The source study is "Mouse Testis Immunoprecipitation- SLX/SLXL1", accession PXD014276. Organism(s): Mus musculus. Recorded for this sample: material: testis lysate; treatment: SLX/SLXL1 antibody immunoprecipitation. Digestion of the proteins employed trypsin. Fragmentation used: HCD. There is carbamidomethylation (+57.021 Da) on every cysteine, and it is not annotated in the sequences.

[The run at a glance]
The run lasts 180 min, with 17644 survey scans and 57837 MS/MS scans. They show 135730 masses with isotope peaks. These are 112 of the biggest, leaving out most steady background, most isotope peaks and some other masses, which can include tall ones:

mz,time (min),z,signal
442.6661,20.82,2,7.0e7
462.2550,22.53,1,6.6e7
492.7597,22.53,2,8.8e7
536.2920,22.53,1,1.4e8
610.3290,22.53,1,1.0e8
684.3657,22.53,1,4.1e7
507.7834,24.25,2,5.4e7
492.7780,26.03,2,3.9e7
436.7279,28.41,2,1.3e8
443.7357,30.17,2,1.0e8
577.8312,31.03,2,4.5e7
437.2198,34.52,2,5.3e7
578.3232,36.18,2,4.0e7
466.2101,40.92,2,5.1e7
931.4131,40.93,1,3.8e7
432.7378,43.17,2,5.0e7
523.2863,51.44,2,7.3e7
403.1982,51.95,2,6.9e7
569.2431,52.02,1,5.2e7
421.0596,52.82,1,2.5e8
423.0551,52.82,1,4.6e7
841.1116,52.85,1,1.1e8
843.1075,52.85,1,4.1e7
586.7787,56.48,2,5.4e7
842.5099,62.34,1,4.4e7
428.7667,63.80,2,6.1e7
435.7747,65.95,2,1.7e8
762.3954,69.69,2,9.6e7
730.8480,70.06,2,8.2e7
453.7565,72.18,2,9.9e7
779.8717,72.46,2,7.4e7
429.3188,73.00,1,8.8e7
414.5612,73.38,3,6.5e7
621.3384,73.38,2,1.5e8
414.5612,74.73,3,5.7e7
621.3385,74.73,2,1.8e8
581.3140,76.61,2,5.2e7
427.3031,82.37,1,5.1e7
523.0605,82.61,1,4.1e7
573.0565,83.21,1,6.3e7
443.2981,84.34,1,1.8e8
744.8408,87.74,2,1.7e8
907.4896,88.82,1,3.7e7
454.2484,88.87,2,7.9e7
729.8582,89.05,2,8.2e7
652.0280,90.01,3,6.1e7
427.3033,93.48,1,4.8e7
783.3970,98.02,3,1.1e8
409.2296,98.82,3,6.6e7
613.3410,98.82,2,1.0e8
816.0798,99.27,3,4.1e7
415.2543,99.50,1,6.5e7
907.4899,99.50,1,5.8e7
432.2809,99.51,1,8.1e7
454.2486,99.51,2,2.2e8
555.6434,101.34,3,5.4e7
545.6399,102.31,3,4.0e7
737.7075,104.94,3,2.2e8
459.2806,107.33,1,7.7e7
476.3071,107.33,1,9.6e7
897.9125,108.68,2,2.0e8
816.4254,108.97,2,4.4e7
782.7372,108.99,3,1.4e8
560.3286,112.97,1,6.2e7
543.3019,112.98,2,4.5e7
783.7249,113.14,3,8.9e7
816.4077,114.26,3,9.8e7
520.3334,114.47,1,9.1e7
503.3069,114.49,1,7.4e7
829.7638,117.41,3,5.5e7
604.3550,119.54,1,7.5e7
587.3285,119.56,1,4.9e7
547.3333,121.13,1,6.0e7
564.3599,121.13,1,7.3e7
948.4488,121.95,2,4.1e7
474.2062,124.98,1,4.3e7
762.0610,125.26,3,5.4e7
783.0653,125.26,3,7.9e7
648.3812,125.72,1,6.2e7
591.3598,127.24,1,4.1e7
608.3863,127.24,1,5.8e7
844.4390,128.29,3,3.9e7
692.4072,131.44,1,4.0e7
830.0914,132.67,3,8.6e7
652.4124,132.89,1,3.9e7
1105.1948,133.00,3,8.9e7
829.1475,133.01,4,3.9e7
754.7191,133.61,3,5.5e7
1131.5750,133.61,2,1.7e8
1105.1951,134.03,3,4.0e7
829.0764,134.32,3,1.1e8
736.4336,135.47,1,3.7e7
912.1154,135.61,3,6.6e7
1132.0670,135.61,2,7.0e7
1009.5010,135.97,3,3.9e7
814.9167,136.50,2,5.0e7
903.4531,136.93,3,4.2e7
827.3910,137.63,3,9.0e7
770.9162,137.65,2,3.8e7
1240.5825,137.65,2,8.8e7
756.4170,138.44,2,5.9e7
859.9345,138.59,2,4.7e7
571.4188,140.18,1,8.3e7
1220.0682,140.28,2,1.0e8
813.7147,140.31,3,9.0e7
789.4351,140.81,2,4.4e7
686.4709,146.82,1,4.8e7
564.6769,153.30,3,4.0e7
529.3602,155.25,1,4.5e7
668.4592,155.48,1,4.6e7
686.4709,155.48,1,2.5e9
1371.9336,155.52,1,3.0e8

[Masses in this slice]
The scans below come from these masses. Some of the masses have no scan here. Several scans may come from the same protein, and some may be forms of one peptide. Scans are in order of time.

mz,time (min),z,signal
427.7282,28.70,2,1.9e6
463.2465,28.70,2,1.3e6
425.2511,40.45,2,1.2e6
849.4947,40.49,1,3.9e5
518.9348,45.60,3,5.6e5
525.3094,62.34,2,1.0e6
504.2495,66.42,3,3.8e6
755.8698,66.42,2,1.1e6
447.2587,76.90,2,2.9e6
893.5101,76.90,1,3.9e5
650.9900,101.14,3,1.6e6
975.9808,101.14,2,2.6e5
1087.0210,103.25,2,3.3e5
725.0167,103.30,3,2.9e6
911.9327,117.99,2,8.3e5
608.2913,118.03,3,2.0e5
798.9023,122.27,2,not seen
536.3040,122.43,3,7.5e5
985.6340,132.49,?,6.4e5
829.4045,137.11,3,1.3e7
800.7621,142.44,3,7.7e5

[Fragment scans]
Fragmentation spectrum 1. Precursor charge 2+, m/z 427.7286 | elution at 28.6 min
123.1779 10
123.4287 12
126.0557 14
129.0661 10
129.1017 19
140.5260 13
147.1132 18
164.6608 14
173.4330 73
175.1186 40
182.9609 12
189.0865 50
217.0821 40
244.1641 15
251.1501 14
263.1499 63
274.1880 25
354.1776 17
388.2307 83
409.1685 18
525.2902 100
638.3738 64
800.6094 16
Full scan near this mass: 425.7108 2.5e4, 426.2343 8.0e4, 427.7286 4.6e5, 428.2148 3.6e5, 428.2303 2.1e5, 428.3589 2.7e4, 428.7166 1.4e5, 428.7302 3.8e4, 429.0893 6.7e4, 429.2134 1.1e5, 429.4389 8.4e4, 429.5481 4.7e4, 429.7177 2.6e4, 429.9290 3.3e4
Call: SELHNVR
Confidence: high, 99%
Other contenders: none
From: Cilia- and flagella-associated protein 410 (Cfap410, Q8C6G1)
Labelled peaks: y(1) = 175.12, a(2) = 189.09, b(2) = 217.08, internal-LH = 251.15, y(4)^2+ = 263.15, y(2) = 274.19, y(3) = 388.23, y(4) = 525.29, y(5) = 638.37

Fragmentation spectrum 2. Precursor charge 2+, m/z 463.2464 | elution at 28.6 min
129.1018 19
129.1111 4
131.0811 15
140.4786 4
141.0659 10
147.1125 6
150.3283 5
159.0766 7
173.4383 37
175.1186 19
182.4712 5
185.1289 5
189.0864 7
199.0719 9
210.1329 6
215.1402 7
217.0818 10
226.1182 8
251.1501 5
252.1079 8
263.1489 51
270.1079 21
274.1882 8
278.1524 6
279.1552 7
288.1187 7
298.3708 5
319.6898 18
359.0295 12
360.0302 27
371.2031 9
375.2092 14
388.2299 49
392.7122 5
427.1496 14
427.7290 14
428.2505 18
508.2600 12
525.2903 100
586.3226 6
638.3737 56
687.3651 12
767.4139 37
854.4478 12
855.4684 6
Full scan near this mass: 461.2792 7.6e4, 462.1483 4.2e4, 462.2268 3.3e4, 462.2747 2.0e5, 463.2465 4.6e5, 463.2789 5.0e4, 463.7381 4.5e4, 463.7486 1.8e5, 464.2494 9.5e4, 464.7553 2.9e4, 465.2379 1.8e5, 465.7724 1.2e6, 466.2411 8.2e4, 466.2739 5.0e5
Relative to scan 1, the neutral mass is about 71.04 Da heavier. The two peak together, so the shorter may have broken off the longer in the ion source. Shared peaks include scan 1's y(1), y(2), y(3), y(4), y(4)^2+ and y(5). Moved by the same mass: scan 1's b(2) to 288.12 (b(3) here).
Call: ASELHNVR
Confidence: high, 99%
Other contenders: none
From: Cilia- and flagella-associated protein 410 (Cfap410, Q8C6G1)
Labelled peaks: a(2) = 131.08, b(2)-H2O = 141.07, b(2) = 159.08, y(1) = 175.12, internal-SE-CO = 189.09, internal-SE-H2O = 199.07, internal-SE = 217.08, internal-LH = 251.15, internal-HN = 252.11, y(4)^2+ = 263.15, b(3)-H2O = 270.11, y(2) = 274.19, b(3) = 288.12, y(5)^2+ = 319.69, y(3)-NH3 = 371.20, y(6)-H2O^2+ = 375.21, y(3) = 388.23, y(7)^2+ = 427.73, y(4)-NH3 = 508.26, y(4) = 525.29, y(5) = 638.37, y(6) = 767.41, y(7) = 854.45

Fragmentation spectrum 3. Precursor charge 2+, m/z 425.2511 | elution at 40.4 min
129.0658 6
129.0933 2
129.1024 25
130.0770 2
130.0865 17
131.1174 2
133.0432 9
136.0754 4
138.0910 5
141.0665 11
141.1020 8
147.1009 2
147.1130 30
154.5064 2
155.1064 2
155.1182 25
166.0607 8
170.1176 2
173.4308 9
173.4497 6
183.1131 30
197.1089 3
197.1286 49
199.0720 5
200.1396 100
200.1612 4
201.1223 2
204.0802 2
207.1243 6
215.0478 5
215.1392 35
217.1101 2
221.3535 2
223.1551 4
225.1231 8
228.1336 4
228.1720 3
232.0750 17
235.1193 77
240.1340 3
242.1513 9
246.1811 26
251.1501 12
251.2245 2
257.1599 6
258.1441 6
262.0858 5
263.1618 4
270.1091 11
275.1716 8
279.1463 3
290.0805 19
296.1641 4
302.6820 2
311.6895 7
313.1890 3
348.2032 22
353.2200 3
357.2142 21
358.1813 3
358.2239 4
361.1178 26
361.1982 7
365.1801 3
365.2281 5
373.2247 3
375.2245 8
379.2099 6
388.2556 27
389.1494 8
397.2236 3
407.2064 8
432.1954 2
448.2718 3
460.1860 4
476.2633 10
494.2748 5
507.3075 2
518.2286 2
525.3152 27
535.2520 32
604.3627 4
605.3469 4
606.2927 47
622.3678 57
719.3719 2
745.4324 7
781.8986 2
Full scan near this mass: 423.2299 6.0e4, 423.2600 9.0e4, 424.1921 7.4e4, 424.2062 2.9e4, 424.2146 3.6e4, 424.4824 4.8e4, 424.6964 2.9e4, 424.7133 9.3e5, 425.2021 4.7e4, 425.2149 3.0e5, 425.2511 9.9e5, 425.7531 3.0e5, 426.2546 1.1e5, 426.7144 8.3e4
Call: NLPHLQK
Confidence: fairly high, 95%
Other contenders: none
From: Cilia- and flagella-associated protein 410 (Cfap410, Q8C6G1)
Labelled peaks: y(1)-H2O = 129.10, y(1)-NH3 = 130.09, y(1) = 147.11, a(2) = 200.14, b(2) = 228.13, y(2)-H2O = 257.16, y(2)-NH3 = 258.14, y(4)^2+ = 263.16, y(2) = 275.17, y(5)^2+ = 311.69, internal-LPH = 348.20, internal-HLQ = 379.21, y(3) = 388.26, internal-PHLQ = 476.26, y(4)-H2O = 507.31, y(4) = 525.32, y(5)-NH3 = 605.35, y(5) = 622.37

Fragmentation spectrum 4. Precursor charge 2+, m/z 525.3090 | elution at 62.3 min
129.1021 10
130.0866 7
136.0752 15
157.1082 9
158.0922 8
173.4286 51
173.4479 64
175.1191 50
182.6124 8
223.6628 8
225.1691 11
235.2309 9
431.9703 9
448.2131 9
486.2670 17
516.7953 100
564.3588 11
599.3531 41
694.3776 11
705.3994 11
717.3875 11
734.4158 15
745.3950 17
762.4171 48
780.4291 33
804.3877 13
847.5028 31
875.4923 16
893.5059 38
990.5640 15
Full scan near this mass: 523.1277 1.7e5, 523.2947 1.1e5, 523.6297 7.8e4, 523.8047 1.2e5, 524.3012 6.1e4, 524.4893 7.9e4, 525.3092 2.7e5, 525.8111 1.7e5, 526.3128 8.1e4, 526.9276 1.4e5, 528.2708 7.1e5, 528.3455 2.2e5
Call: RLSELYLR
Confidence: high, 99%
Other contenders: none
From: Cilia- and flagella-associated protein 410 (Cfap410, Q8C6G1)
Labelled peaks: Y immonium = 136.08, y(1)-H2O = 157.11, y(1)-NH3 = 158.09, y(1) = 175.12, b(4) = 486.27, prec-NH3^2+ = 516.80, y(4) = 564.36, b(5) = 599.35, a(6) = 734.42, b(6)-NH3 = 745.40, b(6) = 762.42, y(6) = 780.43, a(7) = 847.50, b(7) = 875.49, y(7) = 893.51

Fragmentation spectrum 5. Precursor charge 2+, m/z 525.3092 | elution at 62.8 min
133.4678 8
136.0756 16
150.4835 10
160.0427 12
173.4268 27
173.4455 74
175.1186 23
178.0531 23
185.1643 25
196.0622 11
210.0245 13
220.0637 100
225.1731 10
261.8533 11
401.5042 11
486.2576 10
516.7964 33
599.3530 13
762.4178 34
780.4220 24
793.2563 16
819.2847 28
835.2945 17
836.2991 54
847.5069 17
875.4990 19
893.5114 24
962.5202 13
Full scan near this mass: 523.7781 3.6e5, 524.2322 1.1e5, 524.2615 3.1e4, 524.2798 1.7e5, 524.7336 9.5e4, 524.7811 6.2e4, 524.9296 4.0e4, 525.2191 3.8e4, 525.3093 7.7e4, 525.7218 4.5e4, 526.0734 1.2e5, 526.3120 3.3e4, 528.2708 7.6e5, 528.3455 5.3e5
Same precursor as scan 4. Shared peaks include scan 4's b(5), b(6), b(7), y(1), y(6) and y(7).
Call: RLSELYLR
Confidence: high, 99%
Other contenders: none
From: Cilia- and flagella-associated protein 410 (Cfap410, Q8C6G1)
Labelled peaks: Y immonium = 136.08, y(1) = 175.12, prec-NH3^2+ = 516.80, b(5) = 599.35, b(6) = 762.42, y(6) = 780.42, a(7) = 847.51, b(7) = 875.50, y(7) = 893.51

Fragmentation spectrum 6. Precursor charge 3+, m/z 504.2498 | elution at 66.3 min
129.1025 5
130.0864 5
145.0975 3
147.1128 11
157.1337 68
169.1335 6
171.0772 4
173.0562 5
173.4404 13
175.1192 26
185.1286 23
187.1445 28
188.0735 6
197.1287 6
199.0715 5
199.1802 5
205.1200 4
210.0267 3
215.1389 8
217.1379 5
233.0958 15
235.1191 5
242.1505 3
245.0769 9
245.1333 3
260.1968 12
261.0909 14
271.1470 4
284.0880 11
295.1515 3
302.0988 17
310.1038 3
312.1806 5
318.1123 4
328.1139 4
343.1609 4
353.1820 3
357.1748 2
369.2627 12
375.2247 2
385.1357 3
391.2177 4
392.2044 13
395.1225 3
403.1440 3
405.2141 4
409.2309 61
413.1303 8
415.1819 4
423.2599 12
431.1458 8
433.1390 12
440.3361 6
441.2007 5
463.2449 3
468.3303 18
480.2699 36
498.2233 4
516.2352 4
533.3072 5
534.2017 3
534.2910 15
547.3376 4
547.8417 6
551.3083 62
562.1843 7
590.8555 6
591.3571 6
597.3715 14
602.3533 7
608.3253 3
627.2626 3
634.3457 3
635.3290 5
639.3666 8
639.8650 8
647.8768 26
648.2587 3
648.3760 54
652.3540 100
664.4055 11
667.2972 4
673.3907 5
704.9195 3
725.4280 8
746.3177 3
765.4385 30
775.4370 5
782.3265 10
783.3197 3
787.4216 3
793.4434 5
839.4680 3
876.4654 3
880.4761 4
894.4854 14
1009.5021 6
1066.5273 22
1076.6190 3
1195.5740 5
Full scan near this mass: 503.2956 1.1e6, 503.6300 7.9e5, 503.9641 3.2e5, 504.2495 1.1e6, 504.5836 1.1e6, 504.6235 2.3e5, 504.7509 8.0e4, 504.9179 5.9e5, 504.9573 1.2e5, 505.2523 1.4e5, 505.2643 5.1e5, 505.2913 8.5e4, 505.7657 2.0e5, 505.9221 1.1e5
Call: ALMEGDEITAAPHR
Confidence: high, 99%
Other contenders: none
From: Cilia- and flagella-associated protein 410 (Cfap410, Q8C6G1)
Labelled peaks: a(2) = 157.13, internal-GD = 173.06, y(1) = 175.12, b(2) = 185.13, internal-IT-CO = 187.14, internal-IT-H2O = 197.13, y(3)^2+ = 205.12, internal-IT = 215.14, internal-LM-CO = 217.14, internal-ME-CO = 233.10, internal-PH = 235.12, internal-DE = 245.08, internal-LM = 245.13, internal-ME = 261.09, internal-EGD-H2O = 284.09, y(2)-NH3 = 295.15, internal-EGD = 302.10, y(2) = 312.18, internal-MEG = 318.11, y(3)-NH3 = 392.20, y(3) = 409.23, internal-GDEI = 415.18, internal-MEGD = 433.14, y(4)-NH3 = 463.24, y(4) = 480.27, y(5) = 551.31, y(6)-H2O = 634.35, y(6)-NH3 = 635.33, y(6) = 652.35, y(7) = 765.44, y(8)-H2O = 876.47, y(8) = 894.49, y(9) = 1009.50, y(10) = 1066.53, y(11) = 1195.57

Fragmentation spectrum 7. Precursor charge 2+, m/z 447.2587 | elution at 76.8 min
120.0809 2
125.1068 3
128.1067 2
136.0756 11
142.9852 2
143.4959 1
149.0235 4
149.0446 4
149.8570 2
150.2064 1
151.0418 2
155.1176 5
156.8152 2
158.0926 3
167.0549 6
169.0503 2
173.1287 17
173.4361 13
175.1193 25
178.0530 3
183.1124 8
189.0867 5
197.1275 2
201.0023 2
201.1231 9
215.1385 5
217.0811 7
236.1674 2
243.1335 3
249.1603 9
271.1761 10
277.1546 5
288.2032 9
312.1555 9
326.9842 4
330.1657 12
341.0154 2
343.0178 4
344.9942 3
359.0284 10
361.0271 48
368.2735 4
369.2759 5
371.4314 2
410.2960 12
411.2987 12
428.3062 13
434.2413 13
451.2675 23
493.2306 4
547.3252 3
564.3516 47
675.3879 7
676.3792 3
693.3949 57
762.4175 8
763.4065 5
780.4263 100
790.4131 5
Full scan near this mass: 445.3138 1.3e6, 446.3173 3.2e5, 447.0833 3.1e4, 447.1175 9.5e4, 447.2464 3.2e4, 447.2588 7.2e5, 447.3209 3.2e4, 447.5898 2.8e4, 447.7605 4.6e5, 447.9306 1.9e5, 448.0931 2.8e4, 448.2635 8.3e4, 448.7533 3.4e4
Compared with scan 4, this peptide measures about 156.10 Da lighter. The peaks in common include scan 4's y(1), y(4) and y(6). Shifted by that mass: scan 4's b(4) to 330.17 (b(3) here).
Call: LSELYLR
Confidence: high, 99%
Other contenders: none
From: Cilia- and flagella-associated protein 410 (Cfap410, Q8C6G1)
Labelled peaks: Y immonium = 136.08, y(1)-NH3 = 158.09, a(2) = 173.13, y(1) = 175.12, b(2)-H2O = 183.11, internal-SE-CO = 189.09, b(2) = 201.12, internal-EL-CO = 215.14, internal-SE = 217.08, internal-EL = 243.13, internal-LY-CO = 249.16, y(2)-NH3 = 271.18, internal-LY = 277.15, y(2) = 288.20, b(3)-H2O = 312.16, b(3) = 330.17, y(3)-NH3 = 434.24, y(3) = 451.27, internal-SELY = 493.23, y(4)-NH3 = 547.33, y(4) = 564.35, y(5)-H2O = 675.39, y(5) = 693.39, y(6)-H2O = 762.42, y(6)-NH3 = 763.41, y(6) = 780.43

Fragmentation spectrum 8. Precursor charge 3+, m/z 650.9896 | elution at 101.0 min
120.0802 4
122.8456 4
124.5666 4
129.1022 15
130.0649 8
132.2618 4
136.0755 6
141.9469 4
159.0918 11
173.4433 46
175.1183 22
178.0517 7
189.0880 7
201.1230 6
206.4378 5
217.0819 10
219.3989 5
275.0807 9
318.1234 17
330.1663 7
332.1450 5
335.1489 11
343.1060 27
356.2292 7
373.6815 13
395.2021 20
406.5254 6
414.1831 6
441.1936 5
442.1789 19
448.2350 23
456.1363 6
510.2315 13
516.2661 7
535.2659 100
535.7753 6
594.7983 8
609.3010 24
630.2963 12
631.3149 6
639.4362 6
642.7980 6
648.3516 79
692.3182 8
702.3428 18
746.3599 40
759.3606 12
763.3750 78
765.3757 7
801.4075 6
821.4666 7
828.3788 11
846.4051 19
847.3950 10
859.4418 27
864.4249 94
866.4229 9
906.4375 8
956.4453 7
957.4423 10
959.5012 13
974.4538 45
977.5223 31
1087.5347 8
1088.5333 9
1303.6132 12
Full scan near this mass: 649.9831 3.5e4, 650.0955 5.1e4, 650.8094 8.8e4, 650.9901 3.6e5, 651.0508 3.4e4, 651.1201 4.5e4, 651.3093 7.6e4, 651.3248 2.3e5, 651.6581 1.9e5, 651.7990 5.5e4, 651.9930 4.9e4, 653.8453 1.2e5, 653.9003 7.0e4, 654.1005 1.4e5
Call: KLNCWGSQLTDISICR
Confidence: high, 99%
Other contenders: none
From: Cilia- and flagella-associated protein 410 (Cfap410, Q8C6G1)
Labelled peaks: W immonium = 159.09, y(1) = 175.12, internal-TD-CO = 189.09, internal-IS = 201.12, internal-TD = 217.08, internal-NC = 275.08, y(2)-NH3 = 318.12, internal-LTD = 330.17, y(2) = 335.15, b(3) = 356.23, y(6)-NH3^2+ = 373.68, y(3) = 448.24, b(4) = 516.27, y(4) = 535.27, b(10)^2+ = 594.80, y(5)-NH3 = 631.31, y(5) = 648.35, b(5) = 702.34, y(6)-NH3 = 746.36, b(6) = 759.36, y(6) = 763.38, b(7)-H2O = 828.38, b(7) = 846.41, y(7)-NH3 = 847.40, y(7) = 864.42, b(8)-H2O = 956.45, b(8)-NH3 = 957.44, y(8)-H2O = 959.50, b(8) = 974.45, y(8) = 977.52, b(9) = 1087.53, y(9)-NH3 = 1088.53, b(11) = 1303.61

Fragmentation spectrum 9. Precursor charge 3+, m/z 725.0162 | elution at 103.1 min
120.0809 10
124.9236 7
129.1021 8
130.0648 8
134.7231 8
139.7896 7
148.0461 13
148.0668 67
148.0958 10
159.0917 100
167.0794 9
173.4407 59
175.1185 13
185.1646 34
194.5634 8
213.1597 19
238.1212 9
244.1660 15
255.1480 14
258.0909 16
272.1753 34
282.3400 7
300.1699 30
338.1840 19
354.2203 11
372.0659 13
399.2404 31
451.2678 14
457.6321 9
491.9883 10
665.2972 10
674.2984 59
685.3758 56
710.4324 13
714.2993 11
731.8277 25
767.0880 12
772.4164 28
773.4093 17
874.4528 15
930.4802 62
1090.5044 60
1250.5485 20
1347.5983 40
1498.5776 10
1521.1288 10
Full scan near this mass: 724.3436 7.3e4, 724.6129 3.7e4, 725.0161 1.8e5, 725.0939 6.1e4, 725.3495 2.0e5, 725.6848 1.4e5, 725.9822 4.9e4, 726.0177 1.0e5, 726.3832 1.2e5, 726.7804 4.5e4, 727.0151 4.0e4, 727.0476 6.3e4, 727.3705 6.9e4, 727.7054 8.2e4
Call: VLWLAENPCCGTSPHLYR
Confidence: high, 99%
Other contenders: none
From: Cilia- and flagella-associated protein 410 (Cfap410, Q8C6G1)
Labelled peaks: W immonium = 159.09, y(1) = 175.12, a(2) = 185.16, b(2) = 213.16, internal-PC = 258.09, internal-LW-CO = 272.18, internal-LW = 300.17, y(2) = 338.18, b(3) = 399.24, y(3) = 451.27, y(11)-H2O^2+ = 665.30, y(11)^2+ = 674.30, y(5) = 685.38, y(6) = 772.42, y(8) = 930.48, y(9) = 1090.50, y(10) = 1250.55, y(11) = 1347.60

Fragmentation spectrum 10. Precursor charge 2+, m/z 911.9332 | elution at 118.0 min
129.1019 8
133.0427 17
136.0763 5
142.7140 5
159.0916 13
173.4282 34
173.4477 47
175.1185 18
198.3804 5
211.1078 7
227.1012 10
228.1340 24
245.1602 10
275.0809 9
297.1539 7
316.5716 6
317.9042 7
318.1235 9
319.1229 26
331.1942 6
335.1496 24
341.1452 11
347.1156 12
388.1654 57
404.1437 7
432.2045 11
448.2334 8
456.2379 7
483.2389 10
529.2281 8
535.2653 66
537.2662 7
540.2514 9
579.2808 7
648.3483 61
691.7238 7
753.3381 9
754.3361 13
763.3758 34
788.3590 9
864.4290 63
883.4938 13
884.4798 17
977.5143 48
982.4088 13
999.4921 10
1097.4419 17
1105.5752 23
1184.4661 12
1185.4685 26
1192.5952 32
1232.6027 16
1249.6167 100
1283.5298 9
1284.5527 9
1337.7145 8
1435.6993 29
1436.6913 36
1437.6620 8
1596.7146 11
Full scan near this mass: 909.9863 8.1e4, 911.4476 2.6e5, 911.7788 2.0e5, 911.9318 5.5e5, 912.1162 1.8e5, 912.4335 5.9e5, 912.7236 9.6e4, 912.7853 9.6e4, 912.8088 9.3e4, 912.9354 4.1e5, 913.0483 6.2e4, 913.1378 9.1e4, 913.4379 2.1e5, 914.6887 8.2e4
Against scan 8, this peptide measures about 128.10 Da lighter. The peaks in common include scan 8's y(1), y(2), y(3), y(4), y(5), y(6), y(7) and y(8). Shifted by that mass: scan 8's b(3) to 228.13 (b(2) here), b(4) to 388.17 (b(3) here).
Call: LNCWGSQLTDISICR
Confidence: high, 99%
Other contenders: none
From: Cilia- and flagella-associated protein 410 (Cfap410, Q8C6G1)
Labelled peaks: C(cam) immonium = 133.04, W immonium = 159.09, y(1) = 175.12, b(2)-NH3 = 211.11, b(2) = 228.13, internal-NC = 275.08, y(2)-NH3 = 318.12, internal-CW-CO = 319.12, y(2) = 335.15, internal-CW = 347.12, b(3) = 388.17, y(3) = 448.23, y(4) = 535.27, y(5) = 648.35, y(6) = 763.38, y(7) = 864.43, y(8) = 977.51, y(9) = 1105.58, y(10) = 1192.60, y(11)-NH3 = 1232.60, y(11) = 1249.62, y(12) = 1435.70, y(12) M+1 = 1436.69

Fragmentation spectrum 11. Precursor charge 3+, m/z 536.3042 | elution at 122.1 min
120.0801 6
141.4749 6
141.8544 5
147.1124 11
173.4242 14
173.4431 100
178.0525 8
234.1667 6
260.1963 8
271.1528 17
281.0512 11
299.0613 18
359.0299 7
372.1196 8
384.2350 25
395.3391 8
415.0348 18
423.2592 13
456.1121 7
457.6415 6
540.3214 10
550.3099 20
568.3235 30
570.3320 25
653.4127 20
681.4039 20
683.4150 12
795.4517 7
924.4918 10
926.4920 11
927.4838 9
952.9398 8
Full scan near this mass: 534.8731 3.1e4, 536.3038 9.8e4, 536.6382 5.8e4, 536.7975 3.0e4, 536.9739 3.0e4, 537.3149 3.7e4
Call: NRIPSLNELFYLK
Confidence: high, 99%
Other contenders: none
From: Cilia- and flagella-associated protein 410 (Cfap410, Q8C6G1)
Labelled peaks: F immonium = 120.08, y(1) = 147.11, y(2) = 260.20, b(2) = 271.15, b(3) = 384.24, y(3) = 423.26, b(5)-H2O = 550.31, b(5) = 568.32, y(4) = 570.33, a(6) = 653.41, b(6) = 681.40, y(5) = 683.42, b(7) = 795.45, b(8) = 924.49, y(7) = 926.49

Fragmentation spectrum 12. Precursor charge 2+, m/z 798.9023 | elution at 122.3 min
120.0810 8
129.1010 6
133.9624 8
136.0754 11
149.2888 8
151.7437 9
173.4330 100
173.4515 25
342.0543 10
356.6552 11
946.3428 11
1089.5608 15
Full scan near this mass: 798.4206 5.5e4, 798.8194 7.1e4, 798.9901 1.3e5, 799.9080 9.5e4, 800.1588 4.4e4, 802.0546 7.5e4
Call: KAAVQMEFLASSESV
Confidence: low, 60%
Other contenders: none
From: Solute carrier family 2, facilitated glucose transporter member 2 (Slc2a2, P14246), if the peptide is right
Labelled peaks: F immonium = 120.08, b(10) = 1089.56

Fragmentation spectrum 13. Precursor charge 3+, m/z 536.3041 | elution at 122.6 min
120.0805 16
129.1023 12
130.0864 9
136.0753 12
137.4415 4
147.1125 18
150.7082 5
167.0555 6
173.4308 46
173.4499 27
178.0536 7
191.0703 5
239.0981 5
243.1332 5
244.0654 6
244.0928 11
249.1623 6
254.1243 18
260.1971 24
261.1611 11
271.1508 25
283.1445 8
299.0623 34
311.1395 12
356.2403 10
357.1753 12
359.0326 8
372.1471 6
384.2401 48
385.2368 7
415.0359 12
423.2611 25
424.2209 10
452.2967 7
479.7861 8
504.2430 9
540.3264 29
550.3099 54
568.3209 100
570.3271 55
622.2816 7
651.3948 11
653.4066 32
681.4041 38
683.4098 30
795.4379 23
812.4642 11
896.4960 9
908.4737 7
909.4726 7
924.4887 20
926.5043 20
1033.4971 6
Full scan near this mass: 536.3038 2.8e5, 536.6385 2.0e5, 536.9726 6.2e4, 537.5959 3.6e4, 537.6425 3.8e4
The same precursor as scan 11. Shared peaks include that scan's b(7), b(8), y(1), y(2), y(3), y(4), y(5) and y(7).
Call: NRIPSLNELFYLK
Confidence: high, 99%
Other contenders: none
From: Cilia- and flagella-associated protein 410 (Cfap410, Q8C6G1)
Labelled peaks: F immonium = 120.08, y(1)-H2O = 129.10, y(1)-NH3 = 130.09, Y immonium = 136.08, y(1) = 147.11, internal-EL = 243.13, internal-NE = 244.09, b(2)-NH3 = 254.12, y(2) = 260.20, internal-LF = 261.16, b(2) = 271.15, internal-FY-CO = 283.14, internal-FY = 311.14, a(3) = 356.24, internal-LNE = 357.18, b(3) = 384.24, y(3) = 423.26, internal-LFY = 424.22, internal-NELF = 504.24, a(5) = 540.33, b(5)-H2O = 550.31, b(5) = 568.32, y(4) = 570.33, a(6) = 653.41, b(6) = 681.40, y(5) = 683.41, b(7) = 795.44, y(6) = 812.46, a(8) = 896.50, y(7)-H2O = 908.47, y(7)-NH3 = 909.47, b(8) = 924.49, y(7) = 926.50

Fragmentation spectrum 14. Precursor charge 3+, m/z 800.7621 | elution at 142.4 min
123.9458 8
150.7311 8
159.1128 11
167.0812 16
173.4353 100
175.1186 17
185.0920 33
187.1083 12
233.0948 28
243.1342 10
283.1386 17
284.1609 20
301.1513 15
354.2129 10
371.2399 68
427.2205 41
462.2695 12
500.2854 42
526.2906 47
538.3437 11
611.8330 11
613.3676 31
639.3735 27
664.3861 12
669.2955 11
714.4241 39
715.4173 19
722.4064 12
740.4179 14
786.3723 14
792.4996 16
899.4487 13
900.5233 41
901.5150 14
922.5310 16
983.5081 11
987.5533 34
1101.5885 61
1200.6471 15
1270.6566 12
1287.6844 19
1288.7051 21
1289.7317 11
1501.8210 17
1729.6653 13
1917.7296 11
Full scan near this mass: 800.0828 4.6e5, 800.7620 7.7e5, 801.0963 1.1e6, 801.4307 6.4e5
Call: EMPSLEVITLSVNSVSTLEPVR
Confidence: high, 99%
Other contenders: none
From: Cilia- and flagella-associated protein 410 (Cfap410, Q8C6G1)
Labelled peaks: internal-SV-CO = 159.11, internal-PS-H2O = 167.08, y(1) = 175.12, internal-PS = 185.09, internal-SV = 187.11, a(2) = 233.09, internal-LE = 243.13, internal-SVN-H2O = 283.14, internal-SVN = 301.15, y(3)-NH3 = 354.21, y(3) = 371.24, internal-PSLE = 427.22, y(4) = 500.29, internal-PSLEV = 526.29, y(5) = 613.37, internal-PSLEVI = 639.37, b(6)-H2O = 669.30, y(6) = 714.42, b(7) = 786.37, b(8) = 899.45, y(8) = 900.52, y(9) = 987.55, y(10) = 1101.59, y(11) = 1200.65, y(12)-NH3 = 1270.66, y(12) = 1287.68, y(14) = 1501.82

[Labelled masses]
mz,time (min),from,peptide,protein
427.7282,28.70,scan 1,SELHNVR,Cfap410
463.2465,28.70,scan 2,ASELHNVR,Cfap410
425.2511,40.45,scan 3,NLPHLQK,Cfap410
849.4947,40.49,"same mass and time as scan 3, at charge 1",NLPHLQK,Cfap410
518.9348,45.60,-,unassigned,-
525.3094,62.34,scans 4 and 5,RLSELYLR,Cfap410
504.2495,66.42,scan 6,ALMEGDEITAAPHR,Cfap410
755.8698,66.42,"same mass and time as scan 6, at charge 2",ALMEGDEITAAPHR,Cfap410
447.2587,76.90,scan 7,LSELYLR,Cfap410
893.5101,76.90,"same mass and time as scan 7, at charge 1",LSELYLR,Cfap410
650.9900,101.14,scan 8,KLNCWGSQLTDISICR,Cfap410
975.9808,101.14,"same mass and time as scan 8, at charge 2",KLNCWGSQLTDISICR,Cfap410
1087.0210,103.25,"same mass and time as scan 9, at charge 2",VLWLAENPCCGTSPHLYR,Cfap410
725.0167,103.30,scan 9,VLWLAENPCCGTSPHLYR,Cfap410
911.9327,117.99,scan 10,LNCWGSQLTDISICR,Cfap410
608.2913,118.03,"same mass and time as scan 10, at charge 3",LNCWGSQLTDISICR,Cfap410
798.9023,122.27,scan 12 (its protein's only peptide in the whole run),KAAVQMEFLASSESV (uncertain),"Slc2a2, if the peptide is right (rests on one peptide)"
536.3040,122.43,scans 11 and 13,NRIPSLNELFYLK,Cfap410
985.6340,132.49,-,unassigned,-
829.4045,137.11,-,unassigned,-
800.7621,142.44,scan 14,EMPSLEVITLSVNSVSTLEPVR,Cfap410

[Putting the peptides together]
- Scans 1, 2, 3, 4, 5, 6, 7, 8, 9, 10, 11, 13 and 14: 11 peptides of Cilia- and flagella-associated protein 410 (Cfap410, Q8C6G1). These scans cover residues 14-59, 63-70, 72-84, 91-108, 114-120 and 134-147 of its 249 residues.